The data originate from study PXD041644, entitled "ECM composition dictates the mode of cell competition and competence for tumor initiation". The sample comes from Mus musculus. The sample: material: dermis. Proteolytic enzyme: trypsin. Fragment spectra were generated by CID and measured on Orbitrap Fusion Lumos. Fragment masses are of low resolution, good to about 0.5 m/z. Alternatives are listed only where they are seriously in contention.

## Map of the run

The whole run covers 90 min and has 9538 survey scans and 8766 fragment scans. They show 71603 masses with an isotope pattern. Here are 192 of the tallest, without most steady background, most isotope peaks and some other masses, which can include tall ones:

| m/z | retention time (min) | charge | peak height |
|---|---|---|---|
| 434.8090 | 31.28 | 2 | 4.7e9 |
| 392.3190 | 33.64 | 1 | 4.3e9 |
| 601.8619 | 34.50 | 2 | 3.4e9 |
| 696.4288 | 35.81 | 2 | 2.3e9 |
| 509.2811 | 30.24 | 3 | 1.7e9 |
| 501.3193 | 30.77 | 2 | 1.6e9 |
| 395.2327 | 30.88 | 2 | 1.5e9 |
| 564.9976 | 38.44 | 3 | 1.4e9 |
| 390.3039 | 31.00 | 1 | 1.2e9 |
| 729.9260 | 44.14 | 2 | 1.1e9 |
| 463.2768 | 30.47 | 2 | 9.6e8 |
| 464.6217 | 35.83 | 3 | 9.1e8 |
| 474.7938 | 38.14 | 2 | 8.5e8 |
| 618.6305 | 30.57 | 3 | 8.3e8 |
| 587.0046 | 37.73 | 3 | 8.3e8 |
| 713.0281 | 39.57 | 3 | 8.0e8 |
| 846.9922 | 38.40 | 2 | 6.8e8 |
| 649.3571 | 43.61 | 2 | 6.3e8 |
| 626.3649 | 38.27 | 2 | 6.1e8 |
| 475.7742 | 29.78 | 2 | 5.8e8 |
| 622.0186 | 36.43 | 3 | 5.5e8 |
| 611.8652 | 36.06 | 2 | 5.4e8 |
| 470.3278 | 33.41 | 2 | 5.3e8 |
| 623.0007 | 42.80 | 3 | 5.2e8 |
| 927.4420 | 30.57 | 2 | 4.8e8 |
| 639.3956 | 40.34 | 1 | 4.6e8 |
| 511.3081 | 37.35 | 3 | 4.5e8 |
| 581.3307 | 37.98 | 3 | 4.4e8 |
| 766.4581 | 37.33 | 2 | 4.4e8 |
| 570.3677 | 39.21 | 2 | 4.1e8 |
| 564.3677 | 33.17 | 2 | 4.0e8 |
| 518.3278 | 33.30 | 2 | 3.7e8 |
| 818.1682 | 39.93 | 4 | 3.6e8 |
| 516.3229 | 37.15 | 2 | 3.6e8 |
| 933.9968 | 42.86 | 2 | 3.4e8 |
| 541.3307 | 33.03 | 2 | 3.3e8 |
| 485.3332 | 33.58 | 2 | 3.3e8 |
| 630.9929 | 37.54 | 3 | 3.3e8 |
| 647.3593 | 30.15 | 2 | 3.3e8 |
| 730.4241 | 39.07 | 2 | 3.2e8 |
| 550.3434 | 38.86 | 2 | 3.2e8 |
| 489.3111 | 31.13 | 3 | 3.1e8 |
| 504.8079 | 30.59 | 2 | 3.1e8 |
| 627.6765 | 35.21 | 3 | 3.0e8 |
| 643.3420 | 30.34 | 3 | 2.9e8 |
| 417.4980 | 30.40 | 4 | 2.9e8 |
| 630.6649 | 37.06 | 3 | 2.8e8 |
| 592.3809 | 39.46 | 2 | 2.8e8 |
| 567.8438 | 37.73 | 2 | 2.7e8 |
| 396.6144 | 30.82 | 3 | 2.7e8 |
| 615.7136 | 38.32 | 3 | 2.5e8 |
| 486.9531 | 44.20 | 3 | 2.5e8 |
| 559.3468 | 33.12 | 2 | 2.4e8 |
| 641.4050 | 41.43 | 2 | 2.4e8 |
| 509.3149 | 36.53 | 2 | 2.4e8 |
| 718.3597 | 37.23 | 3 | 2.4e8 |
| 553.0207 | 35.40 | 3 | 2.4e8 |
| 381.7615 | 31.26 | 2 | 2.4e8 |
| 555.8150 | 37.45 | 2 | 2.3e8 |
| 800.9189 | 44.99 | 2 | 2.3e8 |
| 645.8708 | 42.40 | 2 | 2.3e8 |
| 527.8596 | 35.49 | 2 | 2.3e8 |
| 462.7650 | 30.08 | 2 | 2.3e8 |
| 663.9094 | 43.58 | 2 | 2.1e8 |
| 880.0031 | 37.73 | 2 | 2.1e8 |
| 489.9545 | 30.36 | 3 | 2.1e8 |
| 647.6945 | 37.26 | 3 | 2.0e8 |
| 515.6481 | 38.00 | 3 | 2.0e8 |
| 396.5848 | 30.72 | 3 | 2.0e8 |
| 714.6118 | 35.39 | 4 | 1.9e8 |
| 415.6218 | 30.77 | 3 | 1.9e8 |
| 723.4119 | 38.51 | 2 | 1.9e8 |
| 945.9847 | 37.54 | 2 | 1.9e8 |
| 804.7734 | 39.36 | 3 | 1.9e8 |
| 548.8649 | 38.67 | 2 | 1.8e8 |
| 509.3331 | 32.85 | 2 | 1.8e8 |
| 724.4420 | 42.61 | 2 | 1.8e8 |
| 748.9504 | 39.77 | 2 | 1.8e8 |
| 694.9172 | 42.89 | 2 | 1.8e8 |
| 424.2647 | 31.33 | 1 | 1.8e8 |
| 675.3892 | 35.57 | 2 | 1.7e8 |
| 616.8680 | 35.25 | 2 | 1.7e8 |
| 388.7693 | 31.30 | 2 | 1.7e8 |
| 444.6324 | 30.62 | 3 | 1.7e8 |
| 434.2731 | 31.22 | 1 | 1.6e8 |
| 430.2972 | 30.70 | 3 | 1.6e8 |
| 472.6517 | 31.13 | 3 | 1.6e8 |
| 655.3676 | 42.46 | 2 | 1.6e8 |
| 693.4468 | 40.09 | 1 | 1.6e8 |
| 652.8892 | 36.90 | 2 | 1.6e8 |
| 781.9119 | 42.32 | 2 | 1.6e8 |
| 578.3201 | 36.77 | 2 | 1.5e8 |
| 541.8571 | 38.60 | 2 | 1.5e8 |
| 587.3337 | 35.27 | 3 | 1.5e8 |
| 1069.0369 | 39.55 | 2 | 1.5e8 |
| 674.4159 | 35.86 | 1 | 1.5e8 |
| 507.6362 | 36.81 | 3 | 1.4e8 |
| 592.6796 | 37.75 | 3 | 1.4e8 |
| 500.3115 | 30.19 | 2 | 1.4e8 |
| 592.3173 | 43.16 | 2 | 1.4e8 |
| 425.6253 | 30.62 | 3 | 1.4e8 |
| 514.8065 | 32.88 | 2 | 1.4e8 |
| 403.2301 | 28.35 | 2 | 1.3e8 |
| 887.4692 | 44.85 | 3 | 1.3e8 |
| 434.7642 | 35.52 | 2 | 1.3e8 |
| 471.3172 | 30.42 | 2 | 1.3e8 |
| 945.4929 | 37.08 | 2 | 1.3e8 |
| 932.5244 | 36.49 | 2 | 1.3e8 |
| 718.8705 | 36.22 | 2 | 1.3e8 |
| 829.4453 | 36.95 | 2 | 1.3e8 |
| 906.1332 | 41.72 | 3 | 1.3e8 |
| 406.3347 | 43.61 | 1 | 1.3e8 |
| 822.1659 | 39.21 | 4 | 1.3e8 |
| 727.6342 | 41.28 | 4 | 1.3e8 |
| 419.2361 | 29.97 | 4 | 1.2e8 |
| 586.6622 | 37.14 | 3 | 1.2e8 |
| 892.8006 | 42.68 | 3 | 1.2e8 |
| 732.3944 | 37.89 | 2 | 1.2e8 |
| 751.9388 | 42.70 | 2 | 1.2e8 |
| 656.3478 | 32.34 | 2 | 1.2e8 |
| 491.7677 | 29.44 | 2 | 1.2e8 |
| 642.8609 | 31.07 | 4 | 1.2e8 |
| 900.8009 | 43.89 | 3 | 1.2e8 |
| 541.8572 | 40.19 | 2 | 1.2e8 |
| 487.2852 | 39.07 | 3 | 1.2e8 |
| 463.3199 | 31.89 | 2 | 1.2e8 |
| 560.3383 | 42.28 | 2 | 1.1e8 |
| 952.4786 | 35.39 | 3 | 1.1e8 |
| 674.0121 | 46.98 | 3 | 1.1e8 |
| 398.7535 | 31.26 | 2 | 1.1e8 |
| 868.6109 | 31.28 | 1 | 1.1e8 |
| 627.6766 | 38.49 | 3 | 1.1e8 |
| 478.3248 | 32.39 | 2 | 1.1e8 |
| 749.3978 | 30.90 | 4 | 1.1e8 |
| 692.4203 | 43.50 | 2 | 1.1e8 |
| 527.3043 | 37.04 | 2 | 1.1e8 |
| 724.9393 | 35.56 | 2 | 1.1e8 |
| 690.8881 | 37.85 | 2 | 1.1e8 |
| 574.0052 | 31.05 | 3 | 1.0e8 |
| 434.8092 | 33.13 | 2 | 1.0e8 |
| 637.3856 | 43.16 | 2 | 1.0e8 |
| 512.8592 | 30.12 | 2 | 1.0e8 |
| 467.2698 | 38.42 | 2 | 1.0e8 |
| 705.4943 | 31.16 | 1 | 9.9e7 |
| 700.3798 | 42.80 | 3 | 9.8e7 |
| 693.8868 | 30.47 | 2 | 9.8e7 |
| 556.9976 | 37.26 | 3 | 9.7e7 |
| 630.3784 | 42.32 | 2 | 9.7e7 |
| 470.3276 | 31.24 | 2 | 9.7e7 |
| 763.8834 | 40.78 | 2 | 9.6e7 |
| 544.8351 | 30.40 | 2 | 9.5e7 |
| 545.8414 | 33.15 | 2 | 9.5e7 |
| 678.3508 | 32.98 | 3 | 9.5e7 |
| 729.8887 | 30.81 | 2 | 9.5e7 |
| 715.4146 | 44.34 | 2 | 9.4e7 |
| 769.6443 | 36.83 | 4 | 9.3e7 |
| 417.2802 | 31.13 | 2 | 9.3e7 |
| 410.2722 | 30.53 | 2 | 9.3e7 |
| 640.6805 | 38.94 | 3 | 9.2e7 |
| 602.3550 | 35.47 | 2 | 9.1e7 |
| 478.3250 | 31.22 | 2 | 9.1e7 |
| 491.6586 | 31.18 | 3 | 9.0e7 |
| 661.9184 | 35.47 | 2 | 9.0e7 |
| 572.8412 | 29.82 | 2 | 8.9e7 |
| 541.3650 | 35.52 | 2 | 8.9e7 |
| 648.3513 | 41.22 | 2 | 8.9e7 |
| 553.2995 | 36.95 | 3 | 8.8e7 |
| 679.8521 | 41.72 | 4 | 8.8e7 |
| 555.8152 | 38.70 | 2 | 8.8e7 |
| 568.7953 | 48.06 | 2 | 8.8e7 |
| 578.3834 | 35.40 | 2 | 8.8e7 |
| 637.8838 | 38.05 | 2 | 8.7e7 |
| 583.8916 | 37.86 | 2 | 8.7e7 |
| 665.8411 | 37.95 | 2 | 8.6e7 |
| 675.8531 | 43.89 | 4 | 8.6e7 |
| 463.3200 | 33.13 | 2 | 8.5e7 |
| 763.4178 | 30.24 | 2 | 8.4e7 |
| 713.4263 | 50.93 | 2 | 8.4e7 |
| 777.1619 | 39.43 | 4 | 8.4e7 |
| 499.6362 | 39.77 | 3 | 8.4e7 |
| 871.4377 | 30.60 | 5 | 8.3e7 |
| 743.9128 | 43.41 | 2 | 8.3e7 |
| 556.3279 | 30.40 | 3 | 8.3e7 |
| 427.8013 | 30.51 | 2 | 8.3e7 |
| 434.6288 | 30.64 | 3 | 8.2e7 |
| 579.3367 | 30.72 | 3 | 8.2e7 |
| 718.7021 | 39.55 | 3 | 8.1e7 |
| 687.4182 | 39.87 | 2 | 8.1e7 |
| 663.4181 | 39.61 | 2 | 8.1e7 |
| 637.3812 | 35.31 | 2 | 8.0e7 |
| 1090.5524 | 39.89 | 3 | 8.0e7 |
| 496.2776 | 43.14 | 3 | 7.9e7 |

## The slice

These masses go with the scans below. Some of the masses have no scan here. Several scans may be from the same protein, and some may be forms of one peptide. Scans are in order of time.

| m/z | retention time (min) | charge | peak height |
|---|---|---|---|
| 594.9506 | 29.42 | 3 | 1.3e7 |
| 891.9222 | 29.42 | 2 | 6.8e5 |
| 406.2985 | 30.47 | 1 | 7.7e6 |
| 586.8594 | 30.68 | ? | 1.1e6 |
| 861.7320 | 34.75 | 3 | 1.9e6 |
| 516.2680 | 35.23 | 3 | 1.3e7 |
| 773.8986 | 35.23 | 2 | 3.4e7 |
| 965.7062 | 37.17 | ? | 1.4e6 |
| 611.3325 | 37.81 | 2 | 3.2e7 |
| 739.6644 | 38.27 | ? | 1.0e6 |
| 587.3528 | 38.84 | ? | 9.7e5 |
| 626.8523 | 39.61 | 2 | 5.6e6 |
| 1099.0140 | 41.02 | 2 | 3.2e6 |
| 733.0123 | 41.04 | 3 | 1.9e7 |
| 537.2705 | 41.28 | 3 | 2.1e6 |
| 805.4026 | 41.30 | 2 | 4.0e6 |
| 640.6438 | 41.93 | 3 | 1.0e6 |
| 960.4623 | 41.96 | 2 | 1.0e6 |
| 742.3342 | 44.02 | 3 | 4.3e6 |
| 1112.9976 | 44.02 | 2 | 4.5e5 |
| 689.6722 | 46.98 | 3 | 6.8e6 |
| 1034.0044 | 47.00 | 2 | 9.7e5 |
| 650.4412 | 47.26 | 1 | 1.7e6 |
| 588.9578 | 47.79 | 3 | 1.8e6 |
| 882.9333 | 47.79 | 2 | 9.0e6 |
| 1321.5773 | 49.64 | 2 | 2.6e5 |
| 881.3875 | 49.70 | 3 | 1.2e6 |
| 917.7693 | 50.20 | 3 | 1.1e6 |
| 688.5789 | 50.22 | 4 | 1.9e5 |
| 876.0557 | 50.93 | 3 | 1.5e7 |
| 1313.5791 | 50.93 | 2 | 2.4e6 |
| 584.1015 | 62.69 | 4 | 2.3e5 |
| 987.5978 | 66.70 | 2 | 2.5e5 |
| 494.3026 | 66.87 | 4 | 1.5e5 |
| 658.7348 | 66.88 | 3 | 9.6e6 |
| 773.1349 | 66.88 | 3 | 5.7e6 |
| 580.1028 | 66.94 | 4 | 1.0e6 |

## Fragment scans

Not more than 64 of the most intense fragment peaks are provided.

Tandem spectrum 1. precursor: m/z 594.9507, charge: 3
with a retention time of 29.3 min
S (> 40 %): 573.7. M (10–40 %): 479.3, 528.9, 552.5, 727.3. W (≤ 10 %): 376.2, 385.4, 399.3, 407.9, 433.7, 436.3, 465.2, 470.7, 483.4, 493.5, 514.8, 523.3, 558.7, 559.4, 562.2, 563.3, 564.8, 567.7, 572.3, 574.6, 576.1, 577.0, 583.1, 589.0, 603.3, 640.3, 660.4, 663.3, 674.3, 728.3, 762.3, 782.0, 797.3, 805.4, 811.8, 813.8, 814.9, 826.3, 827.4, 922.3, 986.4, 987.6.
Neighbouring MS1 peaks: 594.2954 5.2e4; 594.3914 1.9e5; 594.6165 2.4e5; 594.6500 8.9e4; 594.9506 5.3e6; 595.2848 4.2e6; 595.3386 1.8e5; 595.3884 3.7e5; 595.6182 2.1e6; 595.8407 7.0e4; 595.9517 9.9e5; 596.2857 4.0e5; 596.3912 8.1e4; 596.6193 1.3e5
Fragment assignments: y6 = 640.3, y7 = 727.3, y8 = 826.3, y9 = 986.4, b3 = 603.3, b4 = 660.4, b5++ = 399.3, b6++ = 479.3, b7++ = 528.9, b8++ = 572.3, b8-H2O++ = 563.3, y7 iso1 = 728.3, y8 iso1 = 827.4, y9 iso1 = 987.6
Top candidate: [TMTpro]-IGQGHC[Carbamidomethyl]VSGM[Oxidation]GM[Oxidation]GR - 99%
Protein: Fibrillin-1 (Fbn1, Q61554)

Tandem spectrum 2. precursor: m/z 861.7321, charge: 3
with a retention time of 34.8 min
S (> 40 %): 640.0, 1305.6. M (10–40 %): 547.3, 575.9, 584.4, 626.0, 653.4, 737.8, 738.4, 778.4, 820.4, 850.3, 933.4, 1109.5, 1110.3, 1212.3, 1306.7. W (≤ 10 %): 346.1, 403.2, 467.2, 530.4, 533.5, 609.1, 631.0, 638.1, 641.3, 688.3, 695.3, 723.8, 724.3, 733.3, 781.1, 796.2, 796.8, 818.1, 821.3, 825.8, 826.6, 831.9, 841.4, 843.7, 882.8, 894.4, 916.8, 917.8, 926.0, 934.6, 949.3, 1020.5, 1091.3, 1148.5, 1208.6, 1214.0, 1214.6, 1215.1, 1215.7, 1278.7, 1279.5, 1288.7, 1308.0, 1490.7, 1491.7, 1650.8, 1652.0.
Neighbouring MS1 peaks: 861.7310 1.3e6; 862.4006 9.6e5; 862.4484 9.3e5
Fragment assignments: y4 = 403.2, y7 = 733.3, y8 = 820.4, y9 = 949.3, y10 = 1109.5, y11 = 1208.6, y12 = 1305.6, y12++ = 653.4, y14 = 1490.7, y15 = 1650.8, y15++ = 825.8, y16++ = 894.4, b4 = 695.3, b6 = 933.4, b7++ = 547.3, b8++ = 575.9, b9 = 1278.7, b9++ = 640.0, b10++ = 688.3, b11++ = 737.8, b12++ = 818.1, b14++ = 926.0, b5-H2O = 778.4, y8 iso1 = 821.3, b6 iso1 = 934.6, y10 iso1 = 1110.3, b9 iso1 = 1279.5, y12 iso1 = 1306.7, y14 iso1 = 1491.7, y15 iso1 = 1652.0
Top candidate: [TMTpro]-GYIGTHC[Carbamidomethyl]GQPVC[Carbamidomethyl]ESGC[Carbamidomethyl]LNGGR - 99%
Protein: Fibrillin-1 (Fbn1, Q61554)

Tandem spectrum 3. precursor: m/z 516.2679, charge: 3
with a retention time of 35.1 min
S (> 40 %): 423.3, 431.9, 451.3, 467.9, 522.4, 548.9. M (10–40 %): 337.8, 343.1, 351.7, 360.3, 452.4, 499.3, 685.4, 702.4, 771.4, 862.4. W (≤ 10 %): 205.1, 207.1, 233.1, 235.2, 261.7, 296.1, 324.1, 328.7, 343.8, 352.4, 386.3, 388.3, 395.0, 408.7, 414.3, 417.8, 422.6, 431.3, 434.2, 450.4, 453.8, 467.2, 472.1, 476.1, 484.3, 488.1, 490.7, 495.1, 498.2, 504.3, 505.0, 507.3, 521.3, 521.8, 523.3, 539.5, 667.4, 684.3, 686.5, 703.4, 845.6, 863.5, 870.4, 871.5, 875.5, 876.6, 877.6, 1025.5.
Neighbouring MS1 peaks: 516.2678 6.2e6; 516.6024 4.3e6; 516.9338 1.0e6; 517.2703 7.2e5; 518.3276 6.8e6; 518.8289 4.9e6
Fragment assignments: y1 = 451.3, y2 = 522.4, y3 = 685.4, y4 = 845.6, y4++ = 423.3, b3 = 702.4, b3++ = 351.7, b4 = 862.4, b4++ = 431.9, b5 = 1025.5, b2-H2O = 521.3, b3-H2O = 684.3, y2 iso1 = 523.3, y3 iso1 = 686.5, b3 iso1 = 703.4, b4 iso1 = 863.5
Top candidate: [TMTpro]-M[Oxidation]SYC[Carbamidomethyl]YAK[TMTpro] - 99%
Protein: Fibrillin-1 (Fbn1, Q61554)

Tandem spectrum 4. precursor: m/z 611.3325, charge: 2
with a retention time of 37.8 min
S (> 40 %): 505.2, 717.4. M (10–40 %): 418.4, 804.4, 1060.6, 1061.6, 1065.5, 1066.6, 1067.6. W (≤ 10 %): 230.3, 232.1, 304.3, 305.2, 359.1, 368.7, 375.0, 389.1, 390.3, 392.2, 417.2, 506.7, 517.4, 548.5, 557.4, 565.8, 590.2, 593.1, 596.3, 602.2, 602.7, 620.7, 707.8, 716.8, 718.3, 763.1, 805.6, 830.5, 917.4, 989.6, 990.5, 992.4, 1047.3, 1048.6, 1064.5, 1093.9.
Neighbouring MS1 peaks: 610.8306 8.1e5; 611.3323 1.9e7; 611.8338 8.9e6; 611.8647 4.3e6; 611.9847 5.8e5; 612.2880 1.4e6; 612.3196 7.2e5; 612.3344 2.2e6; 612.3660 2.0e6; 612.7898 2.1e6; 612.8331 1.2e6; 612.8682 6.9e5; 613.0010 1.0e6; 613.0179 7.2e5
Fragment assignments: y7 = 804.4, b1 = 418.4, b5 = 830.5, b6 = 990.5, b7 = 1047.3, y3-NH3 = 375.0, a1 = 390.3, y4 or b2 = 505.2, y6 or b4 = 717.4, y7 iso1 = 805.6
Top candidate: [TMTpro]-ISPDLC[Carbamidomethyl]GR - 99%
Protein: Fibrillin-1 (Fbn1, Q61554)

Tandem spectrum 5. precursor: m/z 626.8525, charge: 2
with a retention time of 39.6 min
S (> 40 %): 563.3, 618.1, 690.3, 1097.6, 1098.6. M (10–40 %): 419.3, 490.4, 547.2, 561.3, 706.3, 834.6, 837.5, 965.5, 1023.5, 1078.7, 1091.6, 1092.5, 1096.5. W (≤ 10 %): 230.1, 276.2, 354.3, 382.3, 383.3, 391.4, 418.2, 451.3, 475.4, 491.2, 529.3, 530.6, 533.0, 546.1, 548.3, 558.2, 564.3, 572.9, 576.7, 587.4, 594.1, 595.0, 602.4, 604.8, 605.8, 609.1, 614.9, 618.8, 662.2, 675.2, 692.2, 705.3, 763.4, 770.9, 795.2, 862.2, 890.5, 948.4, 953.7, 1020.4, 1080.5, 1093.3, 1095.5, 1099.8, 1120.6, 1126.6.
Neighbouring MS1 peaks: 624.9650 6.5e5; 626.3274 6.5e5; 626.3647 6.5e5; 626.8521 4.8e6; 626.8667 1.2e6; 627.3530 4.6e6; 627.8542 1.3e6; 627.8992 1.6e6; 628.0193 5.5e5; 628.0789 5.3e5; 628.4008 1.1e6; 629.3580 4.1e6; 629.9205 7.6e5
Fragment assignments: y4 = 563.3, y6 = 763.4, y6++ = 382.3, y7 = 834.6, b1 = 419.3, b2 = 490.4, b3 = 561.3, b4 = 690.3, b5 = 837.5, b6 = 965.5, b7 = 1078.7, a1 = 391.4, p-H2O++ = 618.1, b2 iso1 = 491.2, y4 iso1 = 564.3
Top candidate: [TMTpro]-NAAEFQLR - 99%
Protein: Alpha-1B-glycoprotein (A1bg, Q19LI2)

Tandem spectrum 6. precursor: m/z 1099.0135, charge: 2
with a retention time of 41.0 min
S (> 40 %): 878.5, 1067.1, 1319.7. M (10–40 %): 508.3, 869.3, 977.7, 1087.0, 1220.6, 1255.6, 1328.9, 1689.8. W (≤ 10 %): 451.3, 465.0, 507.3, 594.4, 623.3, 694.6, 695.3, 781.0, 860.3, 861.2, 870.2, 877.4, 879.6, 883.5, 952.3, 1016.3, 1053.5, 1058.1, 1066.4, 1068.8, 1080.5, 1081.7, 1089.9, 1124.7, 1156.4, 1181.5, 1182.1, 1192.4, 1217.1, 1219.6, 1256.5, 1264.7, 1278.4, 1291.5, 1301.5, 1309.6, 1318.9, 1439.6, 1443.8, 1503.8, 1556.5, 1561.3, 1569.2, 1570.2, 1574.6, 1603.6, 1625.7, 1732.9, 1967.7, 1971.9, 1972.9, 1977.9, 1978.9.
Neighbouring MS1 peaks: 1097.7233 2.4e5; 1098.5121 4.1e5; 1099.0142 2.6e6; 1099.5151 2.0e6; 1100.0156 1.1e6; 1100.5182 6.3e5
Fragment assignments: y2 = 508.3, y3 = 623.3, y6 = 878.5, y7 = 977.7, y10 = 1328.9, b2 = 594.4, b4 = 869.3, b5 = 1016.3, b7 = 1220.6, b8 = 1319.7, b11 = 1574.6, b12 = 1689.8, b8-H2O = 1301.5, a8 = 1291.5, b4 iso1 = 870.2, y6 iso1 = 879.6
Top candidate: [TMTpro]-C[Carbamidomethyl]EC[Carbamidomethyl]DM[Oxidation]GFVPSADGK[TMTpro] - 99%
Protein: Fibrillin-1 (Fbn1, Q61554)

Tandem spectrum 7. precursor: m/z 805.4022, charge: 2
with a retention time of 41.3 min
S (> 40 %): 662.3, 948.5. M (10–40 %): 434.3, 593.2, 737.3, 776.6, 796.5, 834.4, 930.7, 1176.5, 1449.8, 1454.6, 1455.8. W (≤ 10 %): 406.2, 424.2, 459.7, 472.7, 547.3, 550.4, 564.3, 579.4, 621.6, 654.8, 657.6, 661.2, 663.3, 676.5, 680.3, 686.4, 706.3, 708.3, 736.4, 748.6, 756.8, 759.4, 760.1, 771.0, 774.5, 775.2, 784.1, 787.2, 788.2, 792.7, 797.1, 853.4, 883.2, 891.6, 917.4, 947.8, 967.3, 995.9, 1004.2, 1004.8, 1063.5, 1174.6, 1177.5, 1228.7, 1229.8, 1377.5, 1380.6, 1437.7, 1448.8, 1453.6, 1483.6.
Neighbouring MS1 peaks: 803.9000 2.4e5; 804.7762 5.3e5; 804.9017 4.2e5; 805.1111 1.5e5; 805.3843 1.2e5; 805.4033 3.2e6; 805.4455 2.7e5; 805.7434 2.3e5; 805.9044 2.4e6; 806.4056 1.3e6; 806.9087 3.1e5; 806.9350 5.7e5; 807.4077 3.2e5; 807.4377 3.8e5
Fragment assignments: y5 = 680.3, y6 = 737.3, y7 = 834.4, y8 = 948.5, y9 = 1063.5, y10 = 1176.5, b1 = 434.3, b2 = 547.3, b3 = 662.3, b4 = 776.6, b8 = 1174.6, b4-NH3 = 759.4, a1 = 406.2, p-H2O++ = 796.5, y10 iso1 = 1177.5
Top candidate: [TMTpro]-ELDNPGPFTC[Carbamidomethyl]R - 99%
Protein: Alpha-1B-glycoprotein (A1bg, Q19LI2)

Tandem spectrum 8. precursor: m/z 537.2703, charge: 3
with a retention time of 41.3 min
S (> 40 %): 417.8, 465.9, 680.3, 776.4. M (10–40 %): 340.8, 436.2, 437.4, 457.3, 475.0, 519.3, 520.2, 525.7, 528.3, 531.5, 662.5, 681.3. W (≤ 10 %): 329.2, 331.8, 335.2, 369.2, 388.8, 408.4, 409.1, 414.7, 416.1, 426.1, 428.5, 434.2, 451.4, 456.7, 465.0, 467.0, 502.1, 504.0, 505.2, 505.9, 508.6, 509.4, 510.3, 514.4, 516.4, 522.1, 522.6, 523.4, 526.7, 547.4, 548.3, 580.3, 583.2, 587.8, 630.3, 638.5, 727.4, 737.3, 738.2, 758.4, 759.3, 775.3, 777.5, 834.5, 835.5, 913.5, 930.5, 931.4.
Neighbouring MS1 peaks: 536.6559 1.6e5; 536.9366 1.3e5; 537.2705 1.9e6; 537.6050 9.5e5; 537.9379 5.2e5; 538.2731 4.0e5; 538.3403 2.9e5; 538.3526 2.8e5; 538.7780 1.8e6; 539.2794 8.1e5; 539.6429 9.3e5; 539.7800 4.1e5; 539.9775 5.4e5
The same neutral mass as scan 7, at another charge and at about the same time. Shared peaks include that scan's b1, b2, b3, b4, y5, y6 and y7.
Fragment assignments: y2 = 335.2, y3 = 436.2, y4 = 583.2, y5 = 680.3, y5++ = 340.8, y6 = 737.3, y6++ = 369.2, y7 = 834.5, y7++ = 417.8, y8++ = 475.0, b1 = 434.2, b2 = 547.4, b3 = 662.5, b4 = 776.4, b6 = 930.5, b6++ = 465.9, b8++ = 587.8, b4-H2O = 758.4, a2 = 519.3, p-H2O+++ = 531.5, y5 iso1 = 681.3, y6 iso1 = 738.2, b4 iso1 = 777.5, y7 iso1 = 835.5
Top candidate: [TMTpro]-ELDNPGPFTC[Carbamidomethyl]R - 99%
Protein: Alpha-1B-glycoprotein (A1bg, Q19LI2)

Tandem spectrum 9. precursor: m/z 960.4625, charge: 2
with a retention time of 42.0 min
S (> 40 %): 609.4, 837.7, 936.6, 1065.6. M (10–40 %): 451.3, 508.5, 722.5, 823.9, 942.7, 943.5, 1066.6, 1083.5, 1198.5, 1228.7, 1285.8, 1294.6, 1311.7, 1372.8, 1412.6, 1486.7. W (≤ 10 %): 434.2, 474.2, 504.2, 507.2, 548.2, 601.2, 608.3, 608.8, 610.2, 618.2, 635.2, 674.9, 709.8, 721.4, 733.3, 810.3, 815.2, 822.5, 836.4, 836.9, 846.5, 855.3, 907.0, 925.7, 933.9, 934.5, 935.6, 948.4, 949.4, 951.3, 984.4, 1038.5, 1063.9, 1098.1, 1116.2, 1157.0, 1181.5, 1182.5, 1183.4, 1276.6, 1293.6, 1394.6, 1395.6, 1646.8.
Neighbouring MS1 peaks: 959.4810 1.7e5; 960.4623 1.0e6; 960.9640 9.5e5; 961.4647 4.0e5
Fragment assignments: y1 = 451.3, y2 = 508.5, y3 = 609.4, y4 = 722.5, y5 = 837.7, y6 = 936.6, y7 = 1065.6, y8 = 1228.7, y9 = 1285.8, y10 = 1372.8, y11 = 1486.7, y12 = 1646.8, y12++ = 823.9, b3 = 434.2, b4 = 548.2, b5 = 635.2, b7 = 855.3, b8 = 984.4, b9 = 1083.5, b10 = 1198.5, b11 = 1311.7, b12 = 1412.6, b5-NH3 = 618.2, b10-NH3 = 1181.5, b11-H2O = 1293.6, b11-NH3 = 1294.6, b12-H2O = 1394.6, b12-NH3 = 1395.6, y3 iso1 = 610.2, y7 iso1 = 1066.6
Top candidate: C[Carbamidomethyl]IC[Carbamidomethyl]NSGYEVDITGK[TMTpro] - 99%
Protein: Fibrillin-1 (Fbn1, Q61554)

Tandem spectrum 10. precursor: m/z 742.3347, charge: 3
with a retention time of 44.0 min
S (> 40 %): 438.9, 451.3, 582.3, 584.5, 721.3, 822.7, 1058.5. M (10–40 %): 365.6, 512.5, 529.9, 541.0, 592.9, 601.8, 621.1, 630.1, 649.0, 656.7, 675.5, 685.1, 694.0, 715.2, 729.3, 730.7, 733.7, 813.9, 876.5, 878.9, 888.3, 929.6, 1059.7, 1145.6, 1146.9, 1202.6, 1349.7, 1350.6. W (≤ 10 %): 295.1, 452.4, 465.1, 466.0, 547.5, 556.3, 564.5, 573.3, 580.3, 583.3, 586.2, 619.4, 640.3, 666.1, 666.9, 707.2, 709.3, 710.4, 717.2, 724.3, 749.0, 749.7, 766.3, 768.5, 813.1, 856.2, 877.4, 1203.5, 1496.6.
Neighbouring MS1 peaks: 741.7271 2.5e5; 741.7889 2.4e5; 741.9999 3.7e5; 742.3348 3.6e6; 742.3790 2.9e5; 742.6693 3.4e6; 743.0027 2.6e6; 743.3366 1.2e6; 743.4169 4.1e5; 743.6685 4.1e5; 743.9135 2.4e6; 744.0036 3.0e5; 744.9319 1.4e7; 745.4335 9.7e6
Fragment assignments: y1 = 451.3, y2 = 582.3, y3 = 729.3, y4 = 876.5, y4++ = 438.9, y5++ = 512.5, y6++ = 541.0, y7++ = 584.5, y8++ = 649.0, y9++ = 730.7, b2 = 580.3, b3 = 709.3, b4 = 766.3, b6 = 1058.5, b6++ = 529.9, b7 = 1145.6, b7++ = 573.3, b8 = 1202.6, b8++ = 601.8, b9 = 1349.7, b9++ = 675.5, b10 = 1496.6, b10++ = 749.0, b11++ = 822.7, b12++ = 888.3, b8-H2O++ = 592.9, b12-H2O++ = 878.9, y1 iso1 = 452.4, y2 iso1 = 583.3, y4 iso1 = 877.4, b6 iso1 = 1059.7, b8 iso1 = 1203.5, b9 iso1 = 1350.6
Top candidate: [TMTpro]-C[Carbamidomethyl]DEGYESGFM[Oxidation]M[Oxidation]MK[TMTpro] - 98%
Protein: Fibrillin-1 (Fbn1, Q61554)

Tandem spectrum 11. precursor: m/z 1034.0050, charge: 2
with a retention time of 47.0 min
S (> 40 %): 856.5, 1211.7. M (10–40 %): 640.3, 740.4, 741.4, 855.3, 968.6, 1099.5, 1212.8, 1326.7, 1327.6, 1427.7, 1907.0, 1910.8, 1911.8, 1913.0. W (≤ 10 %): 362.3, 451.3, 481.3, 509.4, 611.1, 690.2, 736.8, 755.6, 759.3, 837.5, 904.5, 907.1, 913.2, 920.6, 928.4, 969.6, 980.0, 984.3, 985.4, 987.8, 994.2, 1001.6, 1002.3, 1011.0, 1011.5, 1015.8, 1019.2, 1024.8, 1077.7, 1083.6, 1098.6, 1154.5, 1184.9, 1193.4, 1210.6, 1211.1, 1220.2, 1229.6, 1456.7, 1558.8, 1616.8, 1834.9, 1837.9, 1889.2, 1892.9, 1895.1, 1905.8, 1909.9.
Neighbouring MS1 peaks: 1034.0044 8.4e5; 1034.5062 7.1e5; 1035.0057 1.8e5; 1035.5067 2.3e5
Fragment assignments: y1 = 451.3, y3 = 740.4, y4 = 855.3, y5 = 968.6, y6 = 1083.6, y7 = 1154.5, y8 = 1211.7, y9 = 1326.7, y10 = 1427.7, y11 = 1558.8, b1 = 362.3, b2 = 509.4, b3 = 640.3, b4 = 741.4, b5 = 856.5, b8 = 1099.5, b10 = 1327.6, b11 = 1456.7, b12 = 1616.8, y4-H2O = 837.5, a2 = 481.3, y5 iso1 = 969.6, y8 iso1 = 1212.8
Top candidate: [TMTpro]-GFMTN[Deamidated]GADIDEC[Carbamidomethyl]K[TMTpro] - 99%
Protein: Fibrillin-1 (Fbn1, Q61554)

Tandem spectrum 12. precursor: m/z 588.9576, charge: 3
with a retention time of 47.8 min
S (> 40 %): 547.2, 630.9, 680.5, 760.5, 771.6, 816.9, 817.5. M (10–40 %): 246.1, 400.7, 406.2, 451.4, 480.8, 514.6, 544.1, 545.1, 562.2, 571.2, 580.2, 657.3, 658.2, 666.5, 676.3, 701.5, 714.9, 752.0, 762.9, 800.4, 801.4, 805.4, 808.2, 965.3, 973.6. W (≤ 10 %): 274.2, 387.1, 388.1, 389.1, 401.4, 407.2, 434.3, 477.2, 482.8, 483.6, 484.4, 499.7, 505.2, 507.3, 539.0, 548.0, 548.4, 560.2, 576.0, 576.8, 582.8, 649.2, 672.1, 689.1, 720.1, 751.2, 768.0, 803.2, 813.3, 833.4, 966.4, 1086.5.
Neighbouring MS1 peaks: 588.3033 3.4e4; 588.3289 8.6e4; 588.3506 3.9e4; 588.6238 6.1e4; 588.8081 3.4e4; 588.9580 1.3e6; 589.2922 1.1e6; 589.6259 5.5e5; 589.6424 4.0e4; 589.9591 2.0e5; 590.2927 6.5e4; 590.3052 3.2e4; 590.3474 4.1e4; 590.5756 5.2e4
Fragment assignments: y2 = 246.1, y3 = 406.2, y4 = 505.2, y5 = 562.2, y6 = 676.3, y7 = 805.4, y8 = 965.3, b1 = 434.3, b2 = 547.2, b4 = 701.5, b5 = 800.4, b5++ = 400.7, b6++ = 480.8, b9++ = 630.9, b10++ = 680.5, b11++ = 760.5, b12++ = 816.9, y3 iso1 = 407.2, b5 iso1 = 801.4, y8 iso1 = 966.4
Top candidate: [TMTpro]-EIPGVC[Carbamidomethyl]ENGVC[Carbamidomethyl]IN - 99%
Protein: Fibrillin-1 (Fbn1, Q61554)

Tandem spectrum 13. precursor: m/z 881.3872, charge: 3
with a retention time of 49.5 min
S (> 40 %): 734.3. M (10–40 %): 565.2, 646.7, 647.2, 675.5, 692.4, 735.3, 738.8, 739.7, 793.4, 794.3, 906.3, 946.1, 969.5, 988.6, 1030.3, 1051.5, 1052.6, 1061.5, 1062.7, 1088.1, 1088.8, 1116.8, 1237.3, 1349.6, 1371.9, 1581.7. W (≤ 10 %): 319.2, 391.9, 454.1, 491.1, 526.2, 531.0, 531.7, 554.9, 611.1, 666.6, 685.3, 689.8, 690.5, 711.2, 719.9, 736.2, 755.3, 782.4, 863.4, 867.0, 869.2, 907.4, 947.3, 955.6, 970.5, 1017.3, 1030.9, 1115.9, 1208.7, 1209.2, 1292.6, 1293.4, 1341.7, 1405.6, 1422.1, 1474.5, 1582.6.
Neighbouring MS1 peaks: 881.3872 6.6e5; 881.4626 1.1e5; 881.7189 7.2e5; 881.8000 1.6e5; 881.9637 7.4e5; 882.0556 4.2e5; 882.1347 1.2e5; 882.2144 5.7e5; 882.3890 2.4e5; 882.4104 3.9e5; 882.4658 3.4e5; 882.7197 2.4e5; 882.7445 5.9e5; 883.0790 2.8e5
Fragment assignments: nothing assigned
Top candidate: unassigned

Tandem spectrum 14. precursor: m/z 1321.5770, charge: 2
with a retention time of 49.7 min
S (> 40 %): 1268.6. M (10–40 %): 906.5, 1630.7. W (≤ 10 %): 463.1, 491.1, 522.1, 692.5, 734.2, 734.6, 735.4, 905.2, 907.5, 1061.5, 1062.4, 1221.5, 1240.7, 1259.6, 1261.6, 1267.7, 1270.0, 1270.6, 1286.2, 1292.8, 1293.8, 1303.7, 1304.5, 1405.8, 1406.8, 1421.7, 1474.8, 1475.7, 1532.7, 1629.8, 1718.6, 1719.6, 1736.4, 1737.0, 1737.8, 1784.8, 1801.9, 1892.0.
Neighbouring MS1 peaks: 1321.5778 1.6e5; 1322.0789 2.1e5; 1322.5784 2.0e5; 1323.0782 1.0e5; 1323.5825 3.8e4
Fragment assignments: y9 = 1061.5, b6 = 906.5, b10 = 1421.7, y14-H2O = 1718.6, y14-NH3 = 1719.6, b6 iso1 = 907.5, y9 iso1 = 1062.4
Top candidate: [TMTpro]-GEGWGDP[Oxidation]C[Carbamidomethyl]ELC[Carbamidomethyl]PTEPDEAFR - 35%; else none of these - 65%
Protein: Fibrillin-1 (Fbn1, Q61554), if the peptide is right

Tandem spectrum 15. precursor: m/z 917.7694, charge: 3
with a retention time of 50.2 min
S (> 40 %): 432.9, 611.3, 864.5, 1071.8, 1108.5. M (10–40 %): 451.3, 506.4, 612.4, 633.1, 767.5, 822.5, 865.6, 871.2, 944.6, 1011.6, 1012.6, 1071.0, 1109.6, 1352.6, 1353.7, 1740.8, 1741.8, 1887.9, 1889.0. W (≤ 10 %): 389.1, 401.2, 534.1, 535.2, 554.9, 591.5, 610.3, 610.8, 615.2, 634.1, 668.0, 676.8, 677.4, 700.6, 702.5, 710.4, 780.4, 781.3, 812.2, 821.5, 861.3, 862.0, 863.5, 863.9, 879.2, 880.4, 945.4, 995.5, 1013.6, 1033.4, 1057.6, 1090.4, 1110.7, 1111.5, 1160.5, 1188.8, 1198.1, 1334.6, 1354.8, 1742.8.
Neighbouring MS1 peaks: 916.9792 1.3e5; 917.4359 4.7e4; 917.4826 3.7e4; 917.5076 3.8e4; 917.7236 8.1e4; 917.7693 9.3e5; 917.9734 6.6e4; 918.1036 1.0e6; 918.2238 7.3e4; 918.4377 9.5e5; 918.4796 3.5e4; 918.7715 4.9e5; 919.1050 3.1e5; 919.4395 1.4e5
Fragment assignments: y1 = 451.3, y2 = 611.3, y3 = 710.4, y4 = 767.5, y5 = 864.5, y5++ = 432.9, y6 = 1011.6, y6++ = 506.4, y9++ = 700.6, y11++ = 822.5, y12++ = 879.2, b3 = 591.5, b5 = 880.4, b6 = 995.5, b7 = 1108.5, b9 = 1352.6, b9++ = 676.8, b11++ = 821.5, b12 = 1740.8, b12++ = 871.2, b13 = 1887.9, b13++ = 944.6, b16++ = 1071.0, b5-NH3 = 863.5, b9-H2O = 1334.6, b9-H2O++ = 668.0, b12-H2O++ = 862.0, y2 iso1 = 612.4, y5 iso1 = 865.6, y6 iso1 = 1012.6, b7 iso1 = 1109.6, b9 iso1 = 1353.7, b12 iso1 = 1741.8, b13 iso1 = 1889.0
Top candidate: [TMTpro]-GTQC[Carbamidomethyl]EDIN[Deamidated]EC[Carbamidomethyl]EVFPGVC[Carbamidomethyl]K[TMTpro] - 98%
Protein: Fibrillin-1 (Fbn1, Q61554)

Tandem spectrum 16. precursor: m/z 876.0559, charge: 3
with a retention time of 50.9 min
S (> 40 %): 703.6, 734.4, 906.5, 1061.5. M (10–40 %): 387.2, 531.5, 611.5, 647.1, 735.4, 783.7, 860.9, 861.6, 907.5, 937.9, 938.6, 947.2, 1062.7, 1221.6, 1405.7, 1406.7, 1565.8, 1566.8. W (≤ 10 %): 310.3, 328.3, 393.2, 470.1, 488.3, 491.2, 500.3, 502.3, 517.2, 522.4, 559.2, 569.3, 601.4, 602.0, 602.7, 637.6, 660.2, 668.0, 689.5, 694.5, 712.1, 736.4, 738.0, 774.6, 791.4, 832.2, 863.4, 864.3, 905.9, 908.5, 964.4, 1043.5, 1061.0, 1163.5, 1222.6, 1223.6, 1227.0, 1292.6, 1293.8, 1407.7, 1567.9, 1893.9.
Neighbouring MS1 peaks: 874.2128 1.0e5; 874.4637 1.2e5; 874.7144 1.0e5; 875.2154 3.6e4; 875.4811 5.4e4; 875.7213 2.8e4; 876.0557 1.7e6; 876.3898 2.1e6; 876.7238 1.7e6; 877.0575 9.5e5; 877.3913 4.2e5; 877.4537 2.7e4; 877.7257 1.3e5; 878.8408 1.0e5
Fragment assignments: y3 = 393.2, y4 = 522.4, y7 = 863.4, y8 = 964.4, y9 = 1061.5, y9++ = 531.5, y10 = 1221.6, y10++ = 611.5, y11++ = 668.0, y14++ = 860.9, b2 = 491.2, b5 = 791.4, b6 = 906.5, b7++ = 502.3, b8 = 1163.5, b9 = 1292.6, b9++ = 647.1, b10 = 1405.7, b10++ = 703.6, b11 = 1565.8, b11++ = 783.7, y9-H2O = 1043.5, b10-H2O++ = 694.5, y6 or b4 = 734.4, b14-H2O++ or y16-H2O++ = 937.9, y16++ or b14++ = 947.2, y7 iso1 = 864.3, b6 iso1 = 907.5, y9 iso1 = 1062.7, y10 iso1 = 1222.6, b10 iso1 = 1406.7, b11 iso1 = 1566.8
Top candidate: [TMTpro]-GEGWGDPC[Carbamidomethyl]ELC[Carbamidomethyl]PTEPDEAFR - 99%
Protein: Fibrillin-1 (Fbn1, Q61554)

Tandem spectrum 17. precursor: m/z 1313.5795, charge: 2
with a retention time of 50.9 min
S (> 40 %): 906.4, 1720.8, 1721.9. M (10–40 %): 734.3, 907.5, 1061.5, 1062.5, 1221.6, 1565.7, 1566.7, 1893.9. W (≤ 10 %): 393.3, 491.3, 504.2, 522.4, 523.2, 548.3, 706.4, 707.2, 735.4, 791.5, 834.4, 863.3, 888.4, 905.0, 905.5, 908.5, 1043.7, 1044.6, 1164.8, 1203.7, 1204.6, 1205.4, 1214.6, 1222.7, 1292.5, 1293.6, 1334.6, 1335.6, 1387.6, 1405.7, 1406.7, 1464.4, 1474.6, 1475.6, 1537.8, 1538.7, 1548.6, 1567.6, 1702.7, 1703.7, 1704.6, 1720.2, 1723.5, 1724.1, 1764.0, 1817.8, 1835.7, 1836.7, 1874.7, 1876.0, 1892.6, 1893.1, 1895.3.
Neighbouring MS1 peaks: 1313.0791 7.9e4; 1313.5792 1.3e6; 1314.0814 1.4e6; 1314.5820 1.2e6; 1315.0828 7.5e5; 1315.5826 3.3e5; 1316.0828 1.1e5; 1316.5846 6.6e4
Same neutral mass as scan 16, in a different charge state and at about the same time. Shared peaks include scan 16's b6, b9, b10, b11, y3, y4, y9 and y10.
Fragment assignments: y3 = 393.3, y4 = 522.4, y9 = 1061.5, y10 = 1221.6, y11 = 1334.6, y14 = 1720.8, y16 = 1892.6, b2 = 491.3, b3 = 548.3, b5 = 791.5, b6 = 906.4, b9 = 1292.5, b10 = 1405.7, b11 = 1565.7, y9-NH3 = 1044.6, y10-NH3 = 1204.6, y14-H2O = 1702.7, y14-NH3 = 1703.7, y15-H2O = 1817.8, b6-H2O = 888.4, b10-H2O = 1387.6, a4 = 706.4, a11 = 1537.8, y6 or b4 = 734.3, y4 iso1 = 523.2, b6 iso1 = 907.5, y9 iso1 = 1062.5, y10 iso1 = 1222.7, b9 iso1 = 1293.6, b10 iso1 = 1406.7, b11 iso1 = 1566.7, y14-NH3 iso1 = 1704.6, y14 iso1 = 1721.9
Top candidate: [TMTpro]-GEGWGDPC[Carbamidomethyl]ELC[Carbamidomethyl]PTEPDEAFR - 99%
Protein: Fibrillin-1 (Fbn1, Q61554)

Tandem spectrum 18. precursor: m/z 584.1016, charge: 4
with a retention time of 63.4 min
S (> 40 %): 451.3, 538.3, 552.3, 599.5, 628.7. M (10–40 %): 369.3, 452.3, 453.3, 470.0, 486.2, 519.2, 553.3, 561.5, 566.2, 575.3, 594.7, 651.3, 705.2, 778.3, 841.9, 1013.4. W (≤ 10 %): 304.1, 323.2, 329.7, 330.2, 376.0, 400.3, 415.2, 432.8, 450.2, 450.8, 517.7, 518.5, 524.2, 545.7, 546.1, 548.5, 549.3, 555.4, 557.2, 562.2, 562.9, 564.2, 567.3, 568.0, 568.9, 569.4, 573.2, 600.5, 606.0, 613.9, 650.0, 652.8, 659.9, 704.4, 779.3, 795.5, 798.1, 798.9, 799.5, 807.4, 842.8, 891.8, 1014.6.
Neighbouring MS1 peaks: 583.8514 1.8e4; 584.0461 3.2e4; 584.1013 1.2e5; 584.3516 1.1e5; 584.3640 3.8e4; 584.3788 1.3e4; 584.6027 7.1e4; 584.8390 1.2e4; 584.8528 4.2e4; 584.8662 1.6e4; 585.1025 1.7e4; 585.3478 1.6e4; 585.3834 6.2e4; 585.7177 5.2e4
Fragment assignments: nothing assigned
Top candidate: no confident match

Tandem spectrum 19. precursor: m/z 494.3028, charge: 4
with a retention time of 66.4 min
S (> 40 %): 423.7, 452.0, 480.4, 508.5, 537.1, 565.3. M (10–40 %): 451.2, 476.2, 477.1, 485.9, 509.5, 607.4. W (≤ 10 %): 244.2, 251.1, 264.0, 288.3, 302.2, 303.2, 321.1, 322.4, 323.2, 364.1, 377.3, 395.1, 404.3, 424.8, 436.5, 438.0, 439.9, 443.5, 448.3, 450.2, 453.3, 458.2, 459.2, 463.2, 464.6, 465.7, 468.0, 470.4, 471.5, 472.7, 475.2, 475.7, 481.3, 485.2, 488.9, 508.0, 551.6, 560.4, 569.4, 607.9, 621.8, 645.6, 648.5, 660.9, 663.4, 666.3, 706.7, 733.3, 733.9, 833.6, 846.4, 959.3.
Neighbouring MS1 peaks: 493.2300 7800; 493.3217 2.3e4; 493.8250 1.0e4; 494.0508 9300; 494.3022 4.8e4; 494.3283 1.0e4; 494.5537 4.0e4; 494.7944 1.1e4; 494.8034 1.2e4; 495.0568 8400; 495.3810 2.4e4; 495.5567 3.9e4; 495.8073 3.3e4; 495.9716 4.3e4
Fragment assignments: y1 = 451.2, y6++ = 452.0, y7++ = 508.5, b2 = 475.2, b4 = 733.3, b5 = 846.4, b6++ = 480.4, b7++ = 537.1, b5++ or y5++ = 423.7, b8++ or y8++ = 565.3
Top candidate: [TMTpro]-GLEELLIGGSHLK[TMTpro] - 99%
Protein: Collagen alpha-1(VI) chain (Col6a1, Q04857)

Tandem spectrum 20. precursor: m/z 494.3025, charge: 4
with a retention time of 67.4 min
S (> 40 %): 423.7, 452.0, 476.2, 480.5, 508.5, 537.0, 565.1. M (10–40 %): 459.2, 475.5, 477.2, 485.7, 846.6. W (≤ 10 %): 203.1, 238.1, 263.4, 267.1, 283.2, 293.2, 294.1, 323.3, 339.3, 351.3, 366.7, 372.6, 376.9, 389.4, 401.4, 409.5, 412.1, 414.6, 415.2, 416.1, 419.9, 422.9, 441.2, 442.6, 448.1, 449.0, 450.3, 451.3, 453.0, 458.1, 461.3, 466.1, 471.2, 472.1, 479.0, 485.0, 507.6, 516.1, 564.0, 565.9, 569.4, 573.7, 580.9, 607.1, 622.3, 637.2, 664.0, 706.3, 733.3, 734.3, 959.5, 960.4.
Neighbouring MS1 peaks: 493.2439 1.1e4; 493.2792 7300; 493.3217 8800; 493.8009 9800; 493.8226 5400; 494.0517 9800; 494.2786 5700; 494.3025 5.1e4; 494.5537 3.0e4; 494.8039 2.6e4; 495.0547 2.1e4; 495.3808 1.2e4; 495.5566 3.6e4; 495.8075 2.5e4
The same precursor as scan 19. Shared peaks include that scan's b2, b4, b5, b6++, b7++, y1, y6++ and y7++.
Fragment assignments: y1 = 451.3, y6++ = 452.0, y7++ = 508.5, y8++ = 565.1, y8+++ = 376.9, b2 = 475.5, b4 = 733.3, b5 = 846.6, b6 = 959.5, b6++ = 480.5, b7++ = 537.0, b5++ or y5++ = 423.7, b4 iso1 = 734.3
Top candidate: [TMTpro]-GLEELLIGGSHLK[TMTpro] - 99%
Protein: Collagen alpha-1(VI) chain (Col6a1, Q04857)

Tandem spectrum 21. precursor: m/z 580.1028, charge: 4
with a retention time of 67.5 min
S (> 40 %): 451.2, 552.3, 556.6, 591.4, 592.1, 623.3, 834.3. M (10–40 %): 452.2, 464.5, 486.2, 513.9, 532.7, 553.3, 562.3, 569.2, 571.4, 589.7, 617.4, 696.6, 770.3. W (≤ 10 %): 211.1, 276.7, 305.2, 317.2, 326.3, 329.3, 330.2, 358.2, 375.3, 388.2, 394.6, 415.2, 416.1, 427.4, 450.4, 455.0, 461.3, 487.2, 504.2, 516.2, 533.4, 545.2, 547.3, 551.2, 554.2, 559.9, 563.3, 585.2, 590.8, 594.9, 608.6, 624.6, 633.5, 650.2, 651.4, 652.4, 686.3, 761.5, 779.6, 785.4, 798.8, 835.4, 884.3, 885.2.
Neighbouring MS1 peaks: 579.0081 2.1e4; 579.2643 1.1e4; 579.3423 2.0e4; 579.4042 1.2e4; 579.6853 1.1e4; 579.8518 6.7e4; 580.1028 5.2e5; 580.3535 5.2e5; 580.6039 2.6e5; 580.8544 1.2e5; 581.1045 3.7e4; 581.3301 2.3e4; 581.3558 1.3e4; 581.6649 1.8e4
Fragment assignments: y1 = 451.2, y2 = 552.3, y3 = 651.4, y5 = 779.6, y8++ = 569.2, b3 = 650.2, b5++ = 591.4, b7++ = 696.6, b8++ = 770.3, y8-H2O++ = 559.9, b10++ or y10++ = 834.3, y1 iso1 = 452.2, y2 iso1 = 553.3, y3 iso1 = 652.4
Top candidate: [TMTpro]-GQC[Carbamidomethyl]VK[TMTpro]PLFGAVTK[TMTpro] - 99%
Protein: Fibrillin-1 (Fbn1, Q61554)

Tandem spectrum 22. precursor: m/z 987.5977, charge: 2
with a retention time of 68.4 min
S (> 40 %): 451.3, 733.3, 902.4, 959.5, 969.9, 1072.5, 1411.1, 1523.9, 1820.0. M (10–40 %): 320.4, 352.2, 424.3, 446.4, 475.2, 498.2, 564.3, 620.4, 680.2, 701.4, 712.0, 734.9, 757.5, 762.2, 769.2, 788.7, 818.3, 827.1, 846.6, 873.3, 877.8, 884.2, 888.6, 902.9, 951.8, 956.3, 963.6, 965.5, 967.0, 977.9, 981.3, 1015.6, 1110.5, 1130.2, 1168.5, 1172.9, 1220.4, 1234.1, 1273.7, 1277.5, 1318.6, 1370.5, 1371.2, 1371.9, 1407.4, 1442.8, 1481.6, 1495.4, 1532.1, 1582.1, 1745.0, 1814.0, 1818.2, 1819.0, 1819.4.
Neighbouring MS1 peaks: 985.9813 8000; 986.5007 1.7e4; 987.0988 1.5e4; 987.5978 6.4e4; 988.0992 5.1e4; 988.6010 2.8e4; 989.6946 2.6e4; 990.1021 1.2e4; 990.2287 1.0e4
The same neutral mass as scan 20, at another charge. The peaks in common include that scan's b2, b4, b6 and y1.
Fragment assignments: y1 = 451.3, y2 = 564.3, y3 = 701.4, y6 = 902.4, y7 = 1015.6, b2 = 475.2, b4 = 733.3, b6 = 959.5, b7 = 1072.5, b10 = 1273.7, b12 = 1523.9
Top candidate: [TMTpro]-GLEELLIGGSHLK[TMTpro] - 99%
Protein: Collagen alpha-1(VI) chain (Col6a1, Q04857)

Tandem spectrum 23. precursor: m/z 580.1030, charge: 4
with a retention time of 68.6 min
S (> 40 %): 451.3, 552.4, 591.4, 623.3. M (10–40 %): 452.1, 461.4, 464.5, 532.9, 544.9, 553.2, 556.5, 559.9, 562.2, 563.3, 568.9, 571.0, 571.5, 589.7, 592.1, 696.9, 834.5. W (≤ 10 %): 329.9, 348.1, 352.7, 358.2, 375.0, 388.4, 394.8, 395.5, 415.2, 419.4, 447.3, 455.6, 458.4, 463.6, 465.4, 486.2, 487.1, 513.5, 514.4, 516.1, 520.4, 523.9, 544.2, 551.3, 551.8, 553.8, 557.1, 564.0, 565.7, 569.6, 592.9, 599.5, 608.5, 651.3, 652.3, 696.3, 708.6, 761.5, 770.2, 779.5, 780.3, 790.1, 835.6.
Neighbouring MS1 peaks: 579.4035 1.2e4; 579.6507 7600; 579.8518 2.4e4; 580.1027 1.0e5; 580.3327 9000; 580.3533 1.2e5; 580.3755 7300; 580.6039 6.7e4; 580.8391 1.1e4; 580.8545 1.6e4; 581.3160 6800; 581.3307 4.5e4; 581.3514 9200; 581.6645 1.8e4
Same precursor as scan 21. Shared peaks include that scan's b5++, b7++, y1, y2, y3, y5 and y8++.
Fragment assignments: y1 = 451.3, y2 = 552.4, y3 = 651.3, y5 = 779.5, y8++ = 568.9, b5++ = 591.4, b7++ = 696.9, y10++ or b10++ = 834.5, y1 iso1 = 452.1, y2 iso1 = 553.2
Top candidate: [TMTpro]-GQC[Carbamidomethyl]VK[TMTpro]PLFGAVTK[TMTpro] - 99%
Protein: Fibrillin-1 (Fbn1, Q61554)

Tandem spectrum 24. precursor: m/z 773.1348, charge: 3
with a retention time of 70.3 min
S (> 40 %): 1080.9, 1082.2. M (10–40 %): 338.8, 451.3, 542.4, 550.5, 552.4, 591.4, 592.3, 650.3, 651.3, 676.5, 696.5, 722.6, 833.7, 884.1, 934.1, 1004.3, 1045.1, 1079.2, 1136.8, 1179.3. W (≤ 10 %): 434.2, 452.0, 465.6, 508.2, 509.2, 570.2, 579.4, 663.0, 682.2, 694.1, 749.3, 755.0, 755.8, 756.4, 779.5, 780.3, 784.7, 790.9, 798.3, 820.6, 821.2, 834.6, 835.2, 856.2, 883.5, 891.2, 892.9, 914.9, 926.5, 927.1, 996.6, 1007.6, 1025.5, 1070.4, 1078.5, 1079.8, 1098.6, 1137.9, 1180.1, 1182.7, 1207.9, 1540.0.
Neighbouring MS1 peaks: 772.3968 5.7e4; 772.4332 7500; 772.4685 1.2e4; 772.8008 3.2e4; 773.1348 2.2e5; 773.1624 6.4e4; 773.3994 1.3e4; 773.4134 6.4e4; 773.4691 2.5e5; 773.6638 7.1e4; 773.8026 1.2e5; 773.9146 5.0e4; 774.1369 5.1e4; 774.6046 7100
The same neutral mass as scan 23, in a different charge state, but 2 min later. Recurring here: scan 23's b5++, b7++, y1, y2, y3 and y5.
Fragment assignments: y1 = 451.3, y2 = 552.4, y3 = 651.3, y4 = 722.6, y5 = 779.5, y6 = 926.5, y8 = 1136.8, y11++ = 914.9, b3 = 650.3, b4 = 749.3, b5++ = 591.4, b7++ = 696.5, b11++ = 883.5, b12++ = 934.1, y1-NH3 = 434.2, y5 iso1 = 780.3, y8 iso1 = 1137.9
Top candidate: [TMTpro]-GQC[Carbamidomethyl]VK[TMTpro]PLFGAVTK[TMTpro] - 99%
Protein: Fibrillin-1 (Fbn1, Q61554)

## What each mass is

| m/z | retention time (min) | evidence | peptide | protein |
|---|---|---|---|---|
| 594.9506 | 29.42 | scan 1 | [TMTpro]-IGQGHC[Carbamidomethyl]VSGM[Oxidation]GM[Oxidation]GR | Fbn1 |
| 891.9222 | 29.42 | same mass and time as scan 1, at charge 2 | [TMTpro]-IGQGHC[Carbamidomethyl]VSGM[Oxidation]GM[Oxidation]GR | Fbn1 |
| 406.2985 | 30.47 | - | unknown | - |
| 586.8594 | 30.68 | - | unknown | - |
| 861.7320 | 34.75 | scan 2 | [TMTpro]-GYIGTHC[Carbamidomethyl]GQPVC[Carbamidomethyl]ESGC[Carbamidomethyl]LNGGR | Fbn1 |
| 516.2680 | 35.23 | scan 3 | [TMTpro]-M[Oxidation]SYC[Carbamidomethyl]YAK[TMTpro] | Fbn1 |
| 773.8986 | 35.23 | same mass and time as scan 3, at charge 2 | [TMTpro]-M[Oxidation]SYC[Carbamidomethyl]YAK[TMTpro] | Fbn1 |
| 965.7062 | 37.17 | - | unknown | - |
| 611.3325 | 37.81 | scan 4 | [TMTpro]-ISPDLC[Carbamidomethyl]GR | Fbn1 |
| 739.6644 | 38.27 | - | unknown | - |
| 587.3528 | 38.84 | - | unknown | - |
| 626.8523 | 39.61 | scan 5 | [TMTpro]-NAAEFQLR | A1bg |
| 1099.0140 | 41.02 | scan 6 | [TMTpro]-C[Carbamidomethyl]EC[Carbamidomethyl]DM[Oxidation]GFVPSADGK[TMTpro] | Fbn1 |
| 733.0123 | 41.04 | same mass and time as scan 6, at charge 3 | [TMTpro]-C[Carbamidomethyl]EC[Carbamidomethyl]DM[Oxidation]GFVPSADGK[TMTpro] | Fbn1 |
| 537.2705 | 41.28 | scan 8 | [TMTpro]-ELDNPGPFTC[Carbamidomethyl]R | A1bg |
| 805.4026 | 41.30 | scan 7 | [TMTpro]-ELDNPGPFTC[Carbamidomethyl]R | A1bg |
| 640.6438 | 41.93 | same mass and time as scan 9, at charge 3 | C[Carbamidomethyl]IC[Carbamidomethyl]NSGYEVDITGK[TMTpro] | Fbn1 |
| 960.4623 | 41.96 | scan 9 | C[Carbamidomethyl]IC[Carbamidomethyl]NSGYEVDITGK[TMTpro] | Fbn1 |
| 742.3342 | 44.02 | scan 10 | [TMTpro]-C[Carbamidomethyl]DEGYESGFM[Oxidation]M[Oxidation]MK[TMTpro] | Fbn1 |
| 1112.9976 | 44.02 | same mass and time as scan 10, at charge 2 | [TMTpro]-C[Carbamidomethyl]DEGYESGFM[Oxidation]M[Oxidation]MK[TMTpro] | Fbn1 |
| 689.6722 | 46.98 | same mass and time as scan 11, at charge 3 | [TMTpro]-GFMTN[Deamidated]GADIDEC[Carbamidomethyl]K[TMTpro] | Fbn1 |
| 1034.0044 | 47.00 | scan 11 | [TMTpro]-GFMTN[Deamidated]GADIDEC[Carbamidomethyl]K[TMTpro] | Fbn1 |
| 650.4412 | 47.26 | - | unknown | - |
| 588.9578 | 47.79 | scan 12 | [TMTpro]-EIPGVC[Carbamidomethyl]ENGVC[Carbamidomethyl]IN | Fbn1 |
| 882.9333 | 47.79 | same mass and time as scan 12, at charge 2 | [TMTpro]-EIPGVC[Carbamidomethyl]ENGVC[Carbamidomethyl]IN | Fbn1 |
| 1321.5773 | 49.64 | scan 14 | [TMTpro]-GEGWGDP[Oxidation]C[Carbamidomethyl]ELC[Carbamidomethyl]PTEPDEAFR (only a guess) | Fbn1, if the peptide is right |
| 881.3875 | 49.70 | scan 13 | unknown | - |
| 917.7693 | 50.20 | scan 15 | [TMTpro]-GTQC[Carbamidomethyl]EDIN[Deamidated]EC[Carbamidomethyl]EVFPGVC[Carbamidomethyl]K[TMTpro] | Fbn1 |
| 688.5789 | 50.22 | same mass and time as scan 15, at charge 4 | [TMTpro]-GTQC[Carbamidomethyl]EDIN[Deamidated]EC[Carbamidomethyl]EVFPGVC[Carbamidomethyl]K[TMTpro] | Fbn1 |
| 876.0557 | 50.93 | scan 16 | [TMTpro]-GEGWGDPC[Carbamidomethyl]ELC[Carbamidomethyl]PTEPDEAFR | Fbn1 |
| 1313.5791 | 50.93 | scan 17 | [TMTpro]-GEGWGDPC[Carbamidomethyl]ELC[Carbamidomethyl]PTEPDEAFR | Fbn1 |
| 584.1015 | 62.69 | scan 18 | unknown | - |
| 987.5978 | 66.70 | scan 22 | [TMTpro]-GLEELLIGGSHLK[TMTpro] | Col6a1 |
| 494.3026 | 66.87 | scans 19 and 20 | [TMTpro]-GLEELLIGGSHLK[TMTpro] | Col6a1 |
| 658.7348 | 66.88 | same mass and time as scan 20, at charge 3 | [TMTpro]-GLEELLIGGSHLK[TMTpro] | Col6a1 |
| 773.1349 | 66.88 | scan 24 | [TMTpro]-GQC[Carbamidomethyl]VK[TMTpro]PLFGAVTK[TMTpro] | Fbn1 |
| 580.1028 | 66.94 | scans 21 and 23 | [TMTpro]-GQC[Carbamidomethyl]VK[TMTpro]PLFGAVTK[TMTpro] | Fbn1 |

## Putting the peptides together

- Scans 1, 2, 3, 4, 6, 9, 10, 11, 12, 15, 16, 17, 21, 23 and 24: 12 peptides of Fibrillin-1 (Fbn1, Q61554). These scans cover residues 139-159, 670-682, 750-763, 907-924, 1078-1085, 1099-1111, 1431-1444, 1774-1786, 2060-2066, 2091-2110, 2397-2409 and 2683-2696 of its 2873 residues. Scan 14 may belong here too.
- Scans 5, 7 and 8: 2 peptides of Alpha-1B-glycoprotein (A1bg, Q19LI2). These scans cover residues 250-257 and 283-293 of its 512 residues.